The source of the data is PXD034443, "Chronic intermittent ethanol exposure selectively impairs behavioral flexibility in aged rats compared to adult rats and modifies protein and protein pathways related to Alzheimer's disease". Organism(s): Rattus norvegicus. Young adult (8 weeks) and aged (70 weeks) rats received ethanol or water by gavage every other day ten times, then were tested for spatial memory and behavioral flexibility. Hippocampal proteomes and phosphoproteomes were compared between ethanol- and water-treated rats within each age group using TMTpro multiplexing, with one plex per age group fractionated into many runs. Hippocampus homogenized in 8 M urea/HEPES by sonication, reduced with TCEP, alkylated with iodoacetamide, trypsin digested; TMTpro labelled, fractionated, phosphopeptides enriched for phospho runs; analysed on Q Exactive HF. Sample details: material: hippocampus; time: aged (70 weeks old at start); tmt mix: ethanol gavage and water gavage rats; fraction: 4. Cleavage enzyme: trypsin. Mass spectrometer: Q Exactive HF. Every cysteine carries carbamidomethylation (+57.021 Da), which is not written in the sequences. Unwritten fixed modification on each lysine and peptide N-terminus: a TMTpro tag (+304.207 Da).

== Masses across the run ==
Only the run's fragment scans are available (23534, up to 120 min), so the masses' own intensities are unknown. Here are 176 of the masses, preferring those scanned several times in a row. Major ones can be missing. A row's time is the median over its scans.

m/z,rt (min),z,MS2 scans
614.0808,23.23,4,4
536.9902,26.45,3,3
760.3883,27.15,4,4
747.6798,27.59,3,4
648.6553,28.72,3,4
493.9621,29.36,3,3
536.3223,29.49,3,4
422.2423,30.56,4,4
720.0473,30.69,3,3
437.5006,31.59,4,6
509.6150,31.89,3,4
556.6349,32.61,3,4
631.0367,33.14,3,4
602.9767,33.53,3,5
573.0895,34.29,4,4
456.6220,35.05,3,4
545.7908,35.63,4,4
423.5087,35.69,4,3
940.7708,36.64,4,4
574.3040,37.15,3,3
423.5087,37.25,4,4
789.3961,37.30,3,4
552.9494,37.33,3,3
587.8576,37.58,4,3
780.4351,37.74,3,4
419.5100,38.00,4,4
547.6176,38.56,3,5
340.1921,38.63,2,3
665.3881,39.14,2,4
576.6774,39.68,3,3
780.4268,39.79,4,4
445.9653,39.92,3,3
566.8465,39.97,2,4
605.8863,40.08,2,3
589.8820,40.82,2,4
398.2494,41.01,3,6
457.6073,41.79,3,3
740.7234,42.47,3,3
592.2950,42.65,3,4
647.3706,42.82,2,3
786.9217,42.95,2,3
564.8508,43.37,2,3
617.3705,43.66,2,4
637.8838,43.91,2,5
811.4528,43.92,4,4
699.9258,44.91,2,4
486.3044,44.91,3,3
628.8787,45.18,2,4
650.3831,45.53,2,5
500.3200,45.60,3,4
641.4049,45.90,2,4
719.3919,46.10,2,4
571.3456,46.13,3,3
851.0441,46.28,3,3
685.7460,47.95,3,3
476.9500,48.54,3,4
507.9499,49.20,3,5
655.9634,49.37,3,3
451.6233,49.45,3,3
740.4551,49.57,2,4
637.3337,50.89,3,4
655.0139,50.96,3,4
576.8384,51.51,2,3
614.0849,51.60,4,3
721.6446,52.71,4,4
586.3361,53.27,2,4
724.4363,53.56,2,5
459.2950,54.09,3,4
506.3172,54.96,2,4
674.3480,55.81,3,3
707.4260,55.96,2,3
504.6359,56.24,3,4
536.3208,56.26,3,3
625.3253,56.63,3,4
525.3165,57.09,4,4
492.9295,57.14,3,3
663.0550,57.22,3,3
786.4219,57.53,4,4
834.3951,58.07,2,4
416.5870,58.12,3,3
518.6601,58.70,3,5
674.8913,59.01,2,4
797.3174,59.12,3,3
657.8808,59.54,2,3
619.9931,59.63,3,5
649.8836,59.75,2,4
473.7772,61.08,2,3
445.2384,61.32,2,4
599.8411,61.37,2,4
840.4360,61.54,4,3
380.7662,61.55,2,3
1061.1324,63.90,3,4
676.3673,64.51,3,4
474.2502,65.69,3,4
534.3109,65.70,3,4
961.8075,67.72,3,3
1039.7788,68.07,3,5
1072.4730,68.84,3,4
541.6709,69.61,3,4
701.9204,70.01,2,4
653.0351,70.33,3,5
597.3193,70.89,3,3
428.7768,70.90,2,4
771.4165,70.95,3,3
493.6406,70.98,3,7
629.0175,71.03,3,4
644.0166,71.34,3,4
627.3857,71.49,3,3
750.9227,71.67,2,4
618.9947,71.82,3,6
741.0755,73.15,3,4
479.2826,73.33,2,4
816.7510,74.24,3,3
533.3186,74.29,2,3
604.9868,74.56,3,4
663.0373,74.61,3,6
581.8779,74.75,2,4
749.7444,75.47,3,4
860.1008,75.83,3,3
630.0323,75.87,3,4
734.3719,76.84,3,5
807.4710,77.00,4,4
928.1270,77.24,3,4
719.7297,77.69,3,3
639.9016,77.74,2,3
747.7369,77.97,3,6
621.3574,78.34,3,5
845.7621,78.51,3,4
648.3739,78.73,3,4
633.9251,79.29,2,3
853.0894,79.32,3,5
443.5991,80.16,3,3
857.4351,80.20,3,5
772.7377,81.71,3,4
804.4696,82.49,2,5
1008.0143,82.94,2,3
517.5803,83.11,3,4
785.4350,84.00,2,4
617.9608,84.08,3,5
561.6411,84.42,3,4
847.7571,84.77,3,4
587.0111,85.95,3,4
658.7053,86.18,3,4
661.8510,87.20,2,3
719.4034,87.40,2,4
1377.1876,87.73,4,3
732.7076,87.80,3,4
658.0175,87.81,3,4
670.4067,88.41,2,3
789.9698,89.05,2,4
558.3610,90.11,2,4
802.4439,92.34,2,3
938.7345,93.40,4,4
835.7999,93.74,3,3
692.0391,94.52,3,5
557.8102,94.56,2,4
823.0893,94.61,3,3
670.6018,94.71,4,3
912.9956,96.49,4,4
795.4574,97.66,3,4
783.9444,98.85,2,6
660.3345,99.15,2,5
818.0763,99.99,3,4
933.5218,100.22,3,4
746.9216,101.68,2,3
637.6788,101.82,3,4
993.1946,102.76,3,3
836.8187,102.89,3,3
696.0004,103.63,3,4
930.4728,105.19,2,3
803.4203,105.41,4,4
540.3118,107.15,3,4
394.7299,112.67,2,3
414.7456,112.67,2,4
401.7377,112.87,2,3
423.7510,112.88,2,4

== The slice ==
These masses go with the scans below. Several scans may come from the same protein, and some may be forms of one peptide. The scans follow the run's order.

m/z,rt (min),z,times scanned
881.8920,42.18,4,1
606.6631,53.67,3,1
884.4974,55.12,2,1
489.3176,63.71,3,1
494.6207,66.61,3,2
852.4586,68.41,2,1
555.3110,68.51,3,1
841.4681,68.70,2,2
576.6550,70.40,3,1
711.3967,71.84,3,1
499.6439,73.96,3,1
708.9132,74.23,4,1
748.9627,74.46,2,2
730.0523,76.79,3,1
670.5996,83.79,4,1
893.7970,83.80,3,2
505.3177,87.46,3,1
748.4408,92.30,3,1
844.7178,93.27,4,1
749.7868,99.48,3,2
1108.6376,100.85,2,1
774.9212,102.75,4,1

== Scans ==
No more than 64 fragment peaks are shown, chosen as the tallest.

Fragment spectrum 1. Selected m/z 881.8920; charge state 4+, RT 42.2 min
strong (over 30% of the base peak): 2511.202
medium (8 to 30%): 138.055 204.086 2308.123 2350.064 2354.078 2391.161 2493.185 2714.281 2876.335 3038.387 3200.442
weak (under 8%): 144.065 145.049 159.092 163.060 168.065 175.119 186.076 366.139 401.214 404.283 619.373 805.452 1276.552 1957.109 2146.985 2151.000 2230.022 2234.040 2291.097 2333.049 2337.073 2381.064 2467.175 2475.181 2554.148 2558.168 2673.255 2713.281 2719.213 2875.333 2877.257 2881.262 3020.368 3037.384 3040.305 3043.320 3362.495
Candidate: GGSLWLN[Glycan:HexNAc2Hex5]CSTNCPRPER (0.90)
Protein: Intercellular adhesion molecule 5 (Icam5, D4A435)
Ion assignments: 138.055: ox HexNAc fragment | 144.065: ox HexNAc fragment | 159.092: imm(W) | 168.065: ox HexNAc-2H2O | 175.119: y1 | 186.076: ox HexNAc-H2O | 204.086: ox HexNAc | 366.139: ox HexHexNAc | 401.214: y3 | 619.373: b4 | 805.452: b5 | 1276.552: y10 | 2308.123: Y0 | 2511.202: Y1 | 2714.281: Y2 | 2876.335: Y3 | 3038.387: Y4 | 3200.442: Y5

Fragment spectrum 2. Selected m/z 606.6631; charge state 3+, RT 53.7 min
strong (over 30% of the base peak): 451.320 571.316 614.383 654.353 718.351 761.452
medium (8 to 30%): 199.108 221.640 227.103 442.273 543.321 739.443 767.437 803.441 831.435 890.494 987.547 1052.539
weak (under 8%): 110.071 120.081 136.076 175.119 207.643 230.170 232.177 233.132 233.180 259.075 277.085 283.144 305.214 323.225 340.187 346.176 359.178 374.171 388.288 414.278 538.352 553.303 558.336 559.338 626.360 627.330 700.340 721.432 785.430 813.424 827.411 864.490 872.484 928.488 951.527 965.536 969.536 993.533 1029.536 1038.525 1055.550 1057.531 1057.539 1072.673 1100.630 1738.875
Candidate: HEM[Oxidation]LPEFYK (0.99)
Protein: Cullin-associated NEDD8-dissociated protein 1 (Cand1, P97536)
Ion assignments: 110.071: imm(H) | 120.081: imm(F) | 136.076: imm(Y) | 199.108: PE-CO internal | 221.640: b1++ | 227.103: PE internal | 259.075: EM[Oxidation]-H2O internal | 277.085: EM[Oxidation] internal | 305.214: intact tag | 340.187: LPE internal | 374.171: PEF internal | 414.278: a1 | 442.273: b1 | 451.320: y1 | 543.321: a2 | 553.303: b2-H2O | 571.316: b2 | 614.383: y2 | 654.353: b3-CH4SO | 700.340: b3-H2O | 718.351: b3 | 761.452: y3 | 767.437: b4-CH4SO | 803.441: a4 | 813.424: b4-H2O | 831.435: b4 | 864.490: b5-CH4SO | 872.484: y4-H2O | 890.494: y4 | 928.488: b5 | 969.536: y5-H2O | 987.547: y5 | 993.533: b6-CH4SO | 1029.536: a6 | 1057.531: b6 | 1100.630: y6

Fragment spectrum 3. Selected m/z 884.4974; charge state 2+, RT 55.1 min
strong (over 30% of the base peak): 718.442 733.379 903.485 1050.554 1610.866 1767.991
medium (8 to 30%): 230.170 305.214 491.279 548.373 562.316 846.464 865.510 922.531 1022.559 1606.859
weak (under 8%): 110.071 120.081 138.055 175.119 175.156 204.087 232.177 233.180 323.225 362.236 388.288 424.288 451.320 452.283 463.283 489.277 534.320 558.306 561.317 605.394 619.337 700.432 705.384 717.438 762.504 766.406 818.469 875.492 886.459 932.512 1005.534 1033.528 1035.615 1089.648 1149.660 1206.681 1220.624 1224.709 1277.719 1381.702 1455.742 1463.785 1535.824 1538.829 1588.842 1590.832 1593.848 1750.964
Candidate: GEAGNIGFP[Oxidation]GPK (0.90)
Protein: Collagen alpha-2(I) chain (Col1a2, P02466)
Ion assignments: 120.081: imm(F) | 305.214: intact tag | 362.236: b1 | 451.320: y1 | 463.283: a2 | 491.279: b2 | 534.320: a3 | 548.373: y2 | 562.316: b3 | 605.394: y3 | 619.337: b4 | 700.432: y4-H2O | 705.384: a5 | 718.442: y4 | 733.379: b5 | 818.469: a6 | 846.464: b6 | 865.510: y5 | 875.492: p-H2O++ | 886.459: b7-NH3 | 903.485: b7 | 922.531: y6 | 1022.559: a8 | 1033.528: b8-NH3 | 1035.615: y7 | 1050.554: b8 | 1149.660: y8 | 1206.681: y9 | 1220.624: b10 | 1277.719: y10 | 1767.991: p

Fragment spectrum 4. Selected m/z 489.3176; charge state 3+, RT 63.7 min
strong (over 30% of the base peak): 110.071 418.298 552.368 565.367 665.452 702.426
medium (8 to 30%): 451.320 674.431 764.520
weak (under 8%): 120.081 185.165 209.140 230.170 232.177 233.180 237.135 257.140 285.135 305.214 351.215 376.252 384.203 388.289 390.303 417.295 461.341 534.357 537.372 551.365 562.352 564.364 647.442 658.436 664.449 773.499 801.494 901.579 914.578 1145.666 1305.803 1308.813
Candidate: IFHVLTK (0.99)
Protein: Family with sequence similarity 120 member A (Fam120a, D4AB03)
Ion assignments: 110.071: imm(H) | 120.081: imm(F) | 209.140: HV-CO internal | 237.135: HV internal | 257.140: FH-CO internal | 285.135: FH internal | 305.214: intact tag | 384.203: FHV internal | 390.303: a1 | 418.298: b1 | 451.320: y1 | 534.357: y2-H2O | 537.372: a2 | 552.368: y2 | 565.367: b2 | 647.442: y3-H2O | 665.452: y3 | 674.431: a3 | 702.426: b3 | 764.520: y4 | 773.499: a4 | 801.494: b4 | 901.579: y5 | 914.578: b5

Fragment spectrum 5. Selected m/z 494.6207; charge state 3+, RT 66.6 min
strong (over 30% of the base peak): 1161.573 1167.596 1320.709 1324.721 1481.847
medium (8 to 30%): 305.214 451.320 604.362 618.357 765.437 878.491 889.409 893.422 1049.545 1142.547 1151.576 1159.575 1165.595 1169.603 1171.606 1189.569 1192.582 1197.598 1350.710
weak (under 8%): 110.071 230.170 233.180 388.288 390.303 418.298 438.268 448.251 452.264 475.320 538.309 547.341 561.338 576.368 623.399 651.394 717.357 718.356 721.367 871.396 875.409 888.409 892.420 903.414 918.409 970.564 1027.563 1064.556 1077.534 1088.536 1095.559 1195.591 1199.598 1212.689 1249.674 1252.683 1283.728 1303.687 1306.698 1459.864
Candidate: IGEYLEK, carrying a sodium ion in place of a proton (+21.982 Da) at an undetermined site (0.30)
Protein: Cullin-associated NEDD8-dissociated protein 1 (Cand1, P97536), if the peptide is right
Ion assignments: 305.214: intact tag | 390.303: a1 | 418.298: b1 | 451.320: y1 | 475.320: b2 | 576.368: a3 | 604.362: b3 | 878.491: y4 | 1064.556: y6 | 1481.847: p

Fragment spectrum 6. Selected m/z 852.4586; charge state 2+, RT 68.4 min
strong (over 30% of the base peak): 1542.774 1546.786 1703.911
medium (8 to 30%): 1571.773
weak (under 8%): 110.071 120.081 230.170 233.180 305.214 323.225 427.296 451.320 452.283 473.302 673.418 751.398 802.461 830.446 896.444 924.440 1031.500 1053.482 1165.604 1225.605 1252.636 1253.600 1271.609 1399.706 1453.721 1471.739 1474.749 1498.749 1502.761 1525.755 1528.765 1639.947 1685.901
Candidate: FSSFEETVK and a sodium ion in place of a proton (+21.982 Da), position not fixed by the fragments (0.40)
Protein: Receptor-type tyrosine-protein phosphatase zeta (Ptprz1, Q62656), if the peptide is right
Ion assignments: 120.081: imm(F) | 305.214: intact tag | 451.320: y1 | 452.283: b1 | 802.461: y4 | 1053.482: b6 | 1165.604: y7 | 1225.605: a8 | 1252.636: y8 | 1253.600: b8 | 1703.911: p

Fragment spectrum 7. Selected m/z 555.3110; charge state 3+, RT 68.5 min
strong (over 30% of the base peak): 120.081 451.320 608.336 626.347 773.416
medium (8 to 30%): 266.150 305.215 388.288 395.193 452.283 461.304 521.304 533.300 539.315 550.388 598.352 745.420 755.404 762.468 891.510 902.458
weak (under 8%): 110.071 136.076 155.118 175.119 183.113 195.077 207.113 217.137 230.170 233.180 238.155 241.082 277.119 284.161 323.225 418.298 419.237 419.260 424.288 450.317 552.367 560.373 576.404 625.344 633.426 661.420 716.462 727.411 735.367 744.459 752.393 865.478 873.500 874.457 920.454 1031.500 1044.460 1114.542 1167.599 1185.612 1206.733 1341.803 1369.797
Candidate: FSSFEET[Dehydrated]VK (0.90)
Protein: Receptor-type tyrosine-protein phosphatase zeta (Ptprz1, Q62656)
Ion assignments: 120.081: imm(F) | 155.118: T[Dehydrated]V-CO internal | 183.113: T[Dehydrated]V internal | 277.119: FE internal | 305.215: intact tag | 424.288: a1 | 451.320: y1 | 452.283: b1 | 521.304: b2-H2O | 539.315: b2 | 550.388: y2 | 598.352: a3 | 608.336: b3-H2O | 626.347: b3 | 633.426: y3 | 744.459: y4-H2O | 745.420: a4 | 755.404: b4-H2O | 762.468: y4 | 773.416: b4 | 873.500: y5-H2O | 874.457: a5 | 891.510: y5 | 902.458: b5 | 1031.500: b6 | 1114.542: b7

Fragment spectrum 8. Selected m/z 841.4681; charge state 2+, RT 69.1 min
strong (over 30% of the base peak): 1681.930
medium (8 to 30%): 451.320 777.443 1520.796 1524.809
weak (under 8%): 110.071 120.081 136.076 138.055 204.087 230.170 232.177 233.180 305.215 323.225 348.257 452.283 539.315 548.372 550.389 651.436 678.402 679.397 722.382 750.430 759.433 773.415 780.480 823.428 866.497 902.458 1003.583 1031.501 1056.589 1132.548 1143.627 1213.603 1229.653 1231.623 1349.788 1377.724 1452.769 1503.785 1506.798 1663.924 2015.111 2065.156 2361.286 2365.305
Compared with scan 7, the neutral mass is about 18.01 Da heavier. Recurring here: scan 7's b1, b2, b4, b5, b6, y1 and y2. Shifted by that mass: that scan's b7 to 1132.548, y3 to 651.436, y4 to 780.480.
Candidate: FSSFEETVK (0.90)
Protein: Receptor-type tyrosine-protein phosphatase zeta (Ptprz1, Q62656)
Ion assignments: 120.081: imm(F) | 305.215: intact tag | 451.320: y1 | 452.283: b1 | 539.315: b2 | 550.389: y2 | 651.436: y3 | 773.415: b4 | 780.480: y4 | 902.458: b5 | 1031.501: b6 | 1056.589: y6 | 1132.548: b7 | 1143.627: y7 | 1213.603: b8-H2O | 1231.623: b8 | 1681.930: p

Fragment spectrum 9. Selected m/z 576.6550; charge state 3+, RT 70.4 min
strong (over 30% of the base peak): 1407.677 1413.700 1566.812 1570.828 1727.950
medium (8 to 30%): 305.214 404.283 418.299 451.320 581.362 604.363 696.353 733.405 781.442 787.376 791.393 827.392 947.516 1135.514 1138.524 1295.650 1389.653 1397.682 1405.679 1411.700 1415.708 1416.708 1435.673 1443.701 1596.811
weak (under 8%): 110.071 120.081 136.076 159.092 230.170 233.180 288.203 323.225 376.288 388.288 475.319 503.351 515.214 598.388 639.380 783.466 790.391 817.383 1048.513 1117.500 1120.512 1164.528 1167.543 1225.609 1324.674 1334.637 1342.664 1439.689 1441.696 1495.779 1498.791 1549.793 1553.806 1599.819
Candidate: unassigned

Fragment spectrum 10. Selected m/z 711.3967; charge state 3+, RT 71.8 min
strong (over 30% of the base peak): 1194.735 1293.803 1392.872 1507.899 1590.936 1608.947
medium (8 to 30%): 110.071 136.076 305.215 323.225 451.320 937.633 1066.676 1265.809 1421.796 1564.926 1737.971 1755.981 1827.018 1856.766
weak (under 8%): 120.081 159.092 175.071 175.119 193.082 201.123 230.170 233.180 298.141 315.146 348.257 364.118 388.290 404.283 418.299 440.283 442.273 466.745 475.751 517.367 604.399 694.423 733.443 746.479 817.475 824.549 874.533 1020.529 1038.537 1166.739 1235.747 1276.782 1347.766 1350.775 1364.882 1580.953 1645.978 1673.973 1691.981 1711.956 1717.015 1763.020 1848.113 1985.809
Candidate: SKLEQVVDTM[Oxidation]ALSS (0.99)
Protein: Plexin-A1 (Plxna1, A0A8I6AGW9)
Ion assignments: 175.071: y2-H2O | 193.082: y2 | 201.123: LS internal | 305.215: intact tag | 364.118: DTM[Oxidation] internal | 824.549: b2 | 937.633: b3 | 1066.676: b4 | 1166.739: a5 | 1194.735: b5 | 1265.809: a6 | 1276.782: b6-NH3 | 1293.803: b6 | 1364.882: a7 | 1392.872: b7 | 1507.899: b8 | 1580.953: a9 | 1590.936: b9-H2O | 1608.947: b9 | 1691.981: b10-CH4SO | 1737.971: b10-H2O | 1755.981: b10 | 1763.020: b11-CH4SO | 1827.018: b11

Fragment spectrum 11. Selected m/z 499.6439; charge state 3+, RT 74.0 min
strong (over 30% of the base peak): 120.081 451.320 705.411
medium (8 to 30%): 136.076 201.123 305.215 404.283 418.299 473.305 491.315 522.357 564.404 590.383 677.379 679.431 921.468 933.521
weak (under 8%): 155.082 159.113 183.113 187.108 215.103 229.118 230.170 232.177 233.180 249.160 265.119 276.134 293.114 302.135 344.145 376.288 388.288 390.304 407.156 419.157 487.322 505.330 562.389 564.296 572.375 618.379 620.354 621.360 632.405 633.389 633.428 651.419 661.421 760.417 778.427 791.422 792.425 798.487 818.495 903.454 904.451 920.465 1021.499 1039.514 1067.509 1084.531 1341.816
Candidate: VSVDIDLK (0.99)
Protein: Vacuolar protein sorting 13 homolog C (Vps13c, A0A8I5ZMR7)
Ion assignments: 159.113: SV-CO internal | 187.108: SV internal | 201.123: DI-CO internal | 215.103: VD internal | 229.118: DI internal | 302.135: SVD internal | 305.215: intact tag | 344.145: DID internal | 376.288: a1 | 404.283: b1 | 451.320: y1 | 473.305: b2-H2O | 491.315: b2 | 562.389: a3 | 564.404: y2 | 572.375: b3-H2O | 590.383: b3 | 661.421: y3-H2O | 679.431: y3 | 705.411: b4 | 818.495: b5 | 933.521: b6

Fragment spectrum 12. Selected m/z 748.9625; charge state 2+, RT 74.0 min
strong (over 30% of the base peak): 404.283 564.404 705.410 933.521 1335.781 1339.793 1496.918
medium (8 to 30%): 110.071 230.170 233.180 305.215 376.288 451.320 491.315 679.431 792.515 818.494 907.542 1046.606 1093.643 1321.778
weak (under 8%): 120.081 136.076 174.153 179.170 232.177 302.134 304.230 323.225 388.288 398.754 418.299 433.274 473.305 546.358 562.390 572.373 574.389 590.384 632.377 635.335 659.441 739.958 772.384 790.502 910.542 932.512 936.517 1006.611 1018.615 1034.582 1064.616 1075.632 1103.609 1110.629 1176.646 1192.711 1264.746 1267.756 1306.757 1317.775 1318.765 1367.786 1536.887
Same neutral mass as scan 11, in a different charge state and at about the same time. The peaks in common include scan 11's b2, b3, b4, b5, b6, y1, y2 and y3.
Candidate: VSVDIDLK (0.99)
Protein: Vacuolar protein sorting 13 homolog C (Vps13c, A0A8I5ZMR7)
Ion assignments: 302.134: SVD internal | 305.215: intact tag | 376.288: a1 | 404.283: b1 | 451.320: y1 | 473.305: b2-H2O | 491.315: b2 | 562.390: a3 | 564.404: y2 | 572.373: b3-H2O | 590.384: b3 | 679.431: y3 | 705.410: b4 | 739.958: p-H2O++ | 790.502: a5 | 792.515: y4 | 818.494: b5 | 907.542: y5 | 933.521: b6 | 1006.611: y6 | 1018.615: a7 | 1046.606: b7 | 1075.632: y7-H2O | 1093.643: y7 | 1496.918: p

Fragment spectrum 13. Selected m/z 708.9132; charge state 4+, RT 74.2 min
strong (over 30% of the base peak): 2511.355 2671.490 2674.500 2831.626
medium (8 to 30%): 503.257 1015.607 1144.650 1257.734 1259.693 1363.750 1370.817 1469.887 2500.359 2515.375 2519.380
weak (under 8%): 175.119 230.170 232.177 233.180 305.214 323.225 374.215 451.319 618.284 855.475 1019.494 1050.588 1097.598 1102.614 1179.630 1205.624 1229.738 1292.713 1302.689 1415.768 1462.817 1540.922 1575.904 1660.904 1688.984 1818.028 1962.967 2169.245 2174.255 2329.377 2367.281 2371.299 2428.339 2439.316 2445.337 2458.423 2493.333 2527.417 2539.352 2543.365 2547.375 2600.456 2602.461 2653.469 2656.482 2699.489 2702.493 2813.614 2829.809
Candidate: YKDEILVALEKDEQAR (0.99)
Protein: Plexin-A1 (Plxna1, A0A8I6AGW9)
Ion assignments: 175.119: y1 | 305.214: intact tag | 374.215: y3 | 503.257: y4 | 618.284: y5 | 1015.607: b3 | 1050.588: y6 | 1144.650: b4 | 1179.630: y7 | 1229.738: a5 | 1257.734: b5 | 1292.713: y8 | 1363.750: y9 | 1370.817: b6 | 1462.817: y10 | 1469.887: b7 | 1540.922: b8 | 1575.904: y11 | 1688.984: y12 | 1818.028: y13

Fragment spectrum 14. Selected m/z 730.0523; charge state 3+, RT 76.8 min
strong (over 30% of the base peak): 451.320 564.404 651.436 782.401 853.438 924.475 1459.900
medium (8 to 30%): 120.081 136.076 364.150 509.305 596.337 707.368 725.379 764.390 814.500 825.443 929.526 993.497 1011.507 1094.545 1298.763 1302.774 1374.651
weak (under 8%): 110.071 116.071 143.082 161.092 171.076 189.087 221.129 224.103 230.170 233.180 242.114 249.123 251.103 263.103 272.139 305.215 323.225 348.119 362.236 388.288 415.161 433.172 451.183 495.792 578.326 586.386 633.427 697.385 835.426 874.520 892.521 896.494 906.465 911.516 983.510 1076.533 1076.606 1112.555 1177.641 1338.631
Candidate: GFSEGAASTFDYSLK (0.99)
Protein: Vacuolar protein sorting 13 homolog C (Vps13c, A0A8I5ZMR7)
Ion assignments: 120.081: imm(F) | 136.076: imm(Y) | 143.082: AA internal | 161.092: ST-CO internal | 171.076: ST-H2O internal | 189.087: ST internal | 221.129: TF-CO internal | 249.123: TF internal | 251.103: YS internal | 263.103: FD internal | 305.215: intact tag | 362.236: b1 | 364.150: FSE internal | 451.183: STFD internal | 451.320: y1 | 509.305: b2 | 564.404: y2 | 578.326: b3-H2O | 596.337: b3 | 633.427: y3-H2O | 651.436: y3 | 697.385: a4 | 707.368: b4-H2O | 725.379: b4 | 764.390: b5-H2O | 782.401: b5 | 814.500: y4 | 825.443: a6 | 835.426: b6-H2O | 853.438: b6 | 906.465: b7-H2O | 911.516: y5-H2O | 924.475: b7 | 929.526: y5 | 983.510: a8 | 993.497: b8-H2O | 1011.507: b8 | 1094.545: b9-H2O | 1112.555: b9 | 1177.641: y7 | 1374.651: b11

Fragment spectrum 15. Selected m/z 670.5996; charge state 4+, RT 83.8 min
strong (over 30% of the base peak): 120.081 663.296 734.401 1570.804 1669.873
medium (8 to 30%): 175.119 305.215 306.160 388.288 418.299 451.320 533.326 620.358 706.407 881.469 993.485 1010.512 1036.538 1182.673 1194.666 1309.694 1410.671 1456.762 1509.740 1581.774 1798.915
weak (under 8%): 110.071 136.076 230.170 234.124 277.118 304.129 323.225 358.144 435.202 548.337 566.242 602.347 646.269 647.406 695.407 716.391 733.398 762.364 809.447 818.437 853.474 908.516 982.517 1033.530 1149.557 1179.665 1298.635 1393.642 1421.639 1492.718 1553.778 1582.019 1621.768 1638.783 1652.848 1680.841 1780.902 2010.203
Candidate: LDSNFEVNFDKVPMEMR (0.99)
Protein: Vacuolar protein sorting 13 homolog C (Vps13c, A0A8I5ZMR7)
Ion assignments: 120.081: imm(F) | 175.119: y1 | 277.118: FE internal | 305.215: intact tag | 306.160: y2 | 358.144: PME internal | 418.299: b1 | 435.202: y3 | 533.326: b2 | 548.337: DK internal | 566.242: y4 | 602.347: b3-H2O | 620.358: b3 | 646.269: y5-NH3 | 647.406: DKV internal | 663.296: y5 | 695.407: FDK internal | 706.407: a4 | 716.391: b4-H2O | 734.401: b4 | 762.364: y6 | 809.447: NFDK internal | 853.474: a5 | 881.469: b5 | 982.517: a6 | 993.485: b6-NH3 | 1010.512: b6 | 1194.666: y7 | 1309.694: y8 | 1456.762: y9 | 1553.778: y10-NH3 | 1570.804: y10 | 1652.848: y11-NH3 | 1669.873: y11 | 1780.902: y12-H2O | 1798.915: y12

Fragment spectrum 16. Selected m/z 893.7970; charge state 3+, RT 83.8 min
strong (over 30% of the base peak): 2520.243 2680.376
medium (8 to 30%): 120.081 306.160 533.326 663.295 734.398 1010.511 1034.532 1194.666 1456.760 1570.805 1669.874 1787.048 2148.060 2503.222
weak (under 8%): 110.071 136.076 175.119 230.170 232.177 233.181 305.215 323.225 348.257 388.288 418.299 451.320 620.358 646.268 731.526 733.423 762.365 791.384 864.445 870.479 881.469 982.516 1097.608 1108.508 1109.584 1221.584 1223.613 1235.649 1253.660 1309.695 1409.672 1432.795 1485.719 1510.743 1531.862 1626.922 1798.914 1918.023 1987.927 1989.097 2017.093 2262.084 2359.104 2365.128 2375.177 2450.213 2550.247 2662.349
The same neutral mass as scan 15, at another charge and at about the same time. Recurring here: scan 15's y5, y6, y7, y8, y9, y10, y11 and y12.
Candidate: LDSNFEVNFDKVPMEMR (0.99)
Protein: Vacuolar protein sorting 13 homolog C (Vps13c, A0A8I5ZMR7)
Ion assignments: 120.081: imm(F) | 175.119: y1 | 305.215: intact tag | 306.160: y2 | 418.299: b1 | 533.326: b2 | 620.358: b3 | 646.268: y5-NH3 | 663.295: y5 | 734.398: b4 | 762.365: y6 | 864.445: b5-NH3 | 881.469: b5 | 982.516: a6 | 1010.511: b6 | 1109.584: b7 | 1194.666: y7 | 1223.613: b8 | 1309.695: y8 | 1456.760: y9 | 1485.719: b10 | 1570.805: y10 | 1669.874: y11 | 1798.914: y12 | 1918.023: b11 | 1989.097: a12 | 2017.093: b12 | 2262.084: y16

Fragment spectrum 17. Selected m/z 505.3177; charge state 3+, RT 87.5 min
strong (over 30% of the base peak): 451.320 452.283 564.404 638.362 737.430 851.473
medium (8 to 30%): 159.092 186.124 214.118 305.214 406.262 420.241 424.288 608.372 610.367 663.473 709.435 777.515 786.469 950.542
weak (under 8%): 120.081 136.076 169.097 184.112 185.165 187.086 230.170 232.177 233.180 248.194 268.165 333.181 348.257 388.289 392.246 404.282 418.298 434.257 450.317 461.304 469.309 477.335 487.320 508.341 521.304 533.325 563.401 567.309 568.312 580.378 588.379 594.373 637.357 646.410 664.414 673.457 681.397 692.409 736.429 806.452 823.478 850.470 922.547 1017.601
Candidate: FWVNVIK (0.99)
Protein: Plexin-A1 (Plxna1, A0A8I6AGW9)
Ion assignments: 120.081: imm(F) | 159.092: imm(W) | 186.124: VN-CO internal | 214.118: VN internal | 305.214: intact tag | 424.288: a1 | 451.320: y1 | 452.283: b1 | 564.404: y2 | 610.367: a2 | 638.362: b2 | 663.473: y3 | 709.435: a3 | 737.430: b3 | 777.515: y4 | 823.478: a4 | 851.473: b4 | 922.547: a5 | 950.542: b5

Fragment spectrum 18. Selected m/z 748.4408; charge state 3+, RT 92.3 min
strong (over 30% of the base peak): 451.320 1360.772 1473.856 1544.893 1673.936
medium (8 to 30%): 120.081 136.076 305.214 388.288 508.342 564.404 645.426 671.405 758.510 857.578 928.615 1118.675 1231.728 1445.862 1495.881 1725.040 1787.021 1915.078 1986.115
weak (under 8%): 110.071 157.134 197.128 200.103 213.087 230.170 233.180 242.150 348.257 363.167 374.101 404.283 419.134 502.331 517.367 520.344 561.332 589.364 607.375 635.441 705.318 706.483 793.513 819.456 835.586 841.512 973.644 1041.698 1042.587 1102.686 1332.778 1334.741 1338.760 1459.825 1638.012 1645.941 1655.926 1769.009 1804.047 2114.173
Candidate: VLQIVAICSNGLYGK (0.99)
Protein: Receptor-type tyrosine-protein phosphatase zeta (Ptprz1, Q62656)
Ion assignments: 136.076: imm(Y) | 305.214: intact tag | 404.283: b1 | 419.134: CSNG internal | 451.320: y1 | 508.342: y2 | 517.367: b2 | 645.426: b3 | 671.405: y3 | 758.510: b4 | 841.512: y5 | 857.578: b5 | 928.615: b6 | 1041.698: b7 | 1042.587: y7 | 1459.825: b11

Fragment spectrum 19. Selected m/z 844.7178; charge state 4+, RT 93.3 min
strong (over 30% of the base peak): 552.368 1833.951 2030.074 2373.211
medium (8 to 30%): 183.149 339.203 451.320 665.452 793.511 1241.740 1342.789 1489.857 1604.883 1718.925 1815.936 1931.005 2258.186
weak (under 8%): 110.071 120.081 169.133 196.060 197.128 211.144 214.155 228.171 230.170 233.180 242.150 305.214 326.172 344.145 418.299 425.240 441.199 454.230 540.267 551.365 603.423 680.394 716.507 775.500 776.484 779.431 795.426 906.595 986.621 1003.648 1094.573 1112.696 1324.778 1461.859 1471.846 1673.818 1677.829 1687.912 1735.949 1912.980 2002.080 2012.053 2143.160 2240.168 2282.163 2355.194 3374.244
Candidate: LFDKETFDNDPVLDDPLQITK (0.99)
Protein: TBC1 domain family member 8B (Tbc1d8b, A0A0G2K9M5)
Ion assignments: 120.081: imm(F) | 169.133: PV-CO internal | 183.149: PL-CO internal | 197.128: PV internal | 211.144: PL internal | 214.155: LQ-CO internal | 242.150: LQ internal | 305.214: intact tag | 326.172: DPL internal | 339.203: PLQ internal | 344.145: LDD internal | 418.299: b1 | 425.240: DPVL internal | 441.199: LDDP internal | 451.320: y1 | 454.230: DPLQ internal | 540.267: PVLDD internal | 552.368: y2 | 665.452: y3 | 680.394: b3 | 775.500: y4-H2O | 776.484: y4-NH3 | 793.511: y4 | 906.595: y5 | 986.621: y6-NH3 | 1003.648: y6 | 1112.696: b4 | 1241.740: b5 | 1324.778: b6-H2O | 1342.789: b6 | 1461.859: a7 | 1471.846: b7-H2O | 1489.857: b7 | 1604.883: b8 | 1718.925: b9 | 1815.936: b10-H2O | 1833.951: b10 | 1912.980: b11-H2O | 1931.005: b11 | 2002.080: a12 | 2012.053: b12-H2O | 2030.074: b12 | 2143.160: b13 | 2240.168: b14-H2O | 2258.186: b14 | 2355.194: b15-H2O | 2373.211: b15

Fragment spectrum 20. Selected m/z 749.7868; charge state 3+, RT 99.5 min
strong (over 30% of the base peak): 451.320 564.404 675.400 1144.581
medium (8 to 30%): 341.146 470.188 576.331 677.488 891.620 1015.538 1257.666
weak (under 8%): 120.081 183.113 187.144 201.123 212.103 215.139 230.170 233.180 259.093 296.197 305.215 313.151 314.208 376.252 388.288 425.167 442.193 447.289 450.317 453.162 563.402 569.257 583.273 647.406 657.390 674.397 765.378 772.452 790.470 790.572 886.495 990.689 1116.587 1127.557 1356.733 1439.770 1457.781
Candidate: AAEVPNEELVTLLLK (0.99)
Protein: Vacuolar protein sorting 13 homolog C (Vps13c, A0A8I5ZMR7)
Ion assignments: 183.113: VT-H2O internal | 187.144: TL-CO internal | 201.123: VT internal | 212.103: PN internal | 215.139: TL internal | 259.093: EE internal | 296.197: LVT-H2O internal | 305.215: intact tag | 314.208: LVT internal | 341.146: PNE internal | 376.252: b1 | 447.289: b2 | 451.320: y1 | 470.188: PNEE internal | 564.404: y2 | 576.331: b3 | 583.273: PNEEL internal | 647.406: a4 | 657.390: b4-H2O | 675.400: b4 | 677.488: y3 | 772.452: b5 | 790.572: y4 | 886.495: b6 | 891.620: y5 | 990.689: y6 | 1015.538: b7 | 1116.587: a8 | 1127.557: b8-NH3 | 1144.581: b8 | 1257.666: b9 | 1356.733: b10 | 1439.770: b11-H2O | 1457.781: b11

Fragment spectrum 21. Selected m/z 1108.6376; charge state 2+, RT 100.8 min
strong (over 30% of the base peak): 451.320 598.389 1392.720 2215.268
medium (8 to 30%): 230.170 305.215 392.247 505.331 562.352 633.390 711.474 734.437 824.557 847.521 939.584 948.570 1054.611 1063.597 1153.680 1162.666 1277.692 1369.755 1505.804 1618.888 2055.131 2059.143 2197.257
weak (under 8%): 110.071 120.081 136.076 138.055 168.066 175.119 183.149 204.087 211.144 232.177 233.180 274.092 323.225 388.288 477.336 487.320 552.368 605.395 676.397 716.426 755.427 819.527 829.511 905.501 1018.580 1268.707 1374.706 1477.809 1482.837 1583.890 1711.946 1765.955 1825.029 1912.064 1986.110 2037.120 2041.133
Candidate: SIGATLTDVDDLIFK (0.99)
Protein: Vacuolar protein sorting 13 homolog C (Vps13c, A0A8I5ZMR7)
Ion assignments: 120.081: imm(F) | 305.215: intact tag | 392.247: b1 | 451.320: y1 | 477.336: a2 | 487.320: b2-H2O | 505.331: b2 | 562.352: b3 | 598.389: y2 | 605.395: a4 | 633.390: b4 | 711.474: y3 | 716.426: b5-H2O | 734.437: b5 | 819.527: a6 | 824.557: y4 | 829.511: b6-H2O | 847.521: b6 | 939.584: y5 | 948.570: b7 | 1054.611: y6 | 1063.597: b8 | 1153.680: y7 | 1162.666: b9 | 1268.707: y8 | 1277.692: b10 | 1369.755: y9 | 1374.706: b11-H2O | 1392.720: b11 | 1477.809: a12 | 1482.837: y10 | 1505.804: b12 | 1583.890: y11 | 1618.888: b13 | 1711.946: y13 | 1765.955: b14 | 1825.029: y14

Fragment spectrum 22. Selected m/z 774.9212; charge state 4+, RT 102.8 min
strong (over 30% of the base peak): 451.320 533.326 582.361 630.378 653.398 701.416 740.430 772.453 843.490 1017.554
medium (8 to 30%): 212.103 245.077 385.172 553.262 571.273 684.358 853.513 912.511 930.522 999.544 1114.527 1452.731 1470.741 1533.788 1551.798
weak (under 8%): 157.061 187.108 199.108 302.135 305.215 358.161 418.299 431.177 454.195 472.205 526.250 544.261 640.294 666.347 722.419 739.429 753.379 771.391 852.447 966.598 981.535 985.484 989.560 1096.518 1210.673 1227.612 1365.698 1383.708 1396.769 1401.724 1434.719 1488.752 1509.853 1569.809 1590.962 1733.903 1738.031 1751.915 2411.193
Candidate: LDPAAASSPTGESVISVDELISAMK (0.99)
Protein: Mitochondrial proton/calcium exchanger protein (Letm1, Q5XIN6)
Ion assignments: 187.108: SV internal | 199.108: PT internal | 245.077: DE internal | 302.135: SVD internal | 305.215: intact tag | 358.161: DEL internal | 385.172: PTGE internal | 418.299: b1 | 431.177: SVDE internal | 451.320: y1 | 472.205: PTGES internal | 533.326: b2 | 571.273: PTGESV internal | 582.361: y2 | 630.378: b3 | 653.398: y3 | 701.416: b4 | 722.419: y4-H2O | 740.430: y4 | 772.453: b5 | 843.490: b6 | 853.513: y5 | 912.511: b7-H2O | 930.522: b7 | 966.598: y6 | 989.560: a8 | 999.544: b8-H2O | 1017.554: b8 | 1210.673: y8 | 1383.708: b12-H2O | 1396.769: y10 | 1401.724: b12 | 1470.741: b13-H2O | 1488.752: b13 | 1509.853: y11 | 1569.809: b14-H2O

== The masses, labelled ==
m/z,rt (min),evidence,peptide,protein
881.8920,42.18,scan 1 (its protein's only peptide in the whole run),GGSLWLN[Glycan:HexNAc2Hex5]CSTNCPRPER,Icam5 (rests on one peptide)
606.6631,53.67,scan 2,HEM[Oxidation]LPEFYK,Cand1
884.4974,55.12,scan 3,GEAGNIGFP[Oxidation]GPK,Col1a2
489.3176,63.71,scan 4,IFHVLTK,Fam120a
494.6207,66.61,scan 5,"IGEYLEK plus a sodium ion in place of a proton (+21.982 Da), site not determined (only a guess)","Cand1, if the peptide is right"
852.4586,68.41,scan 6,"FSSFEETVK, carrying a sodium ion in place of a proton (+21.982 Da) at an undetermined site (only a guess)","Ptprz1, if the peptide is right"
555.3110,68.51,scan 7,FSSFEET[Dehydrated]VK,Ptprz1
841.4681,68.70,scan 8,FSSFEETVK,Ptprz1
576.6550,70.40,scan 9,unlabelled,-
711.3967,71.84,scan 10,SKLEQVVDTM[Oxidation]ALSS,Plxna1
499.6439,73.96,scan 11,VSVDIDLK,Vps13c
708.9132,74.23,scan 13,YKDEILVALEKDEQAR,Plxna1
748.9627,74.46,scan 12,VSVDIDLK,Vps13c
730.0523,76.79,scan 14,GFSEGAASTFDYSLK,Vps13c
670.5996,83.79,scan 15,LDSNFEVNFDKVPMEMR,Vps13c
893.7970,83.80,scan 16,LDSNFEVNFDKVPMEMR,Vps13c
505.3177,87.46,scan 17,FWVNVIK,Plxna1
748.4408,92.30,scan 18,VLQIVAICSNGLYGK,Ptprz1
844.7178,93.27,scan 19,LFDKETFDNDPVLDDPLQITK,Tbc1d8b
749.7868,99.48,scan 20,AAEVPNEELVTLLLK,Vps13c
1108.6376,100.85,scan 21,SIGATLTDVDDLIFK,Vps13c
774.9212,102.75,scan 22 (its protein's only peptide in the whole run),LDPAAASSPTGESVISVDELISAMK,Letm1 (rests on one peptide)

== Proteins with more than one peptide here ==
- Scans 7, 8 and 18: 2 peptides of Receptor-type tyrosine-protein phosphatase zeta (Ptprz1, Q62656). These scans cover residues 163-171 and 385-399 of its 2316 residues. Scan 6 may belong here too.
- Scans 10, 13 and 17: 3 peptides of Plexin-A1 (Plxna1, A0A8I6AGW9). These scans cover residues 1848-1854, 1961-1976 and 1982-1995 of its 1995 residues.
- Scans 11, 12, 14, 15, 16, 20 and 21: 5 peptides of Vacuolar protein sorting 13 homolog C (Vps13c, A0A8I5ZMR7). These scans cover residues 876-890, 1214-1221, 2377-2391, 3128-3144 and 3339-3353 of its 3718 residues.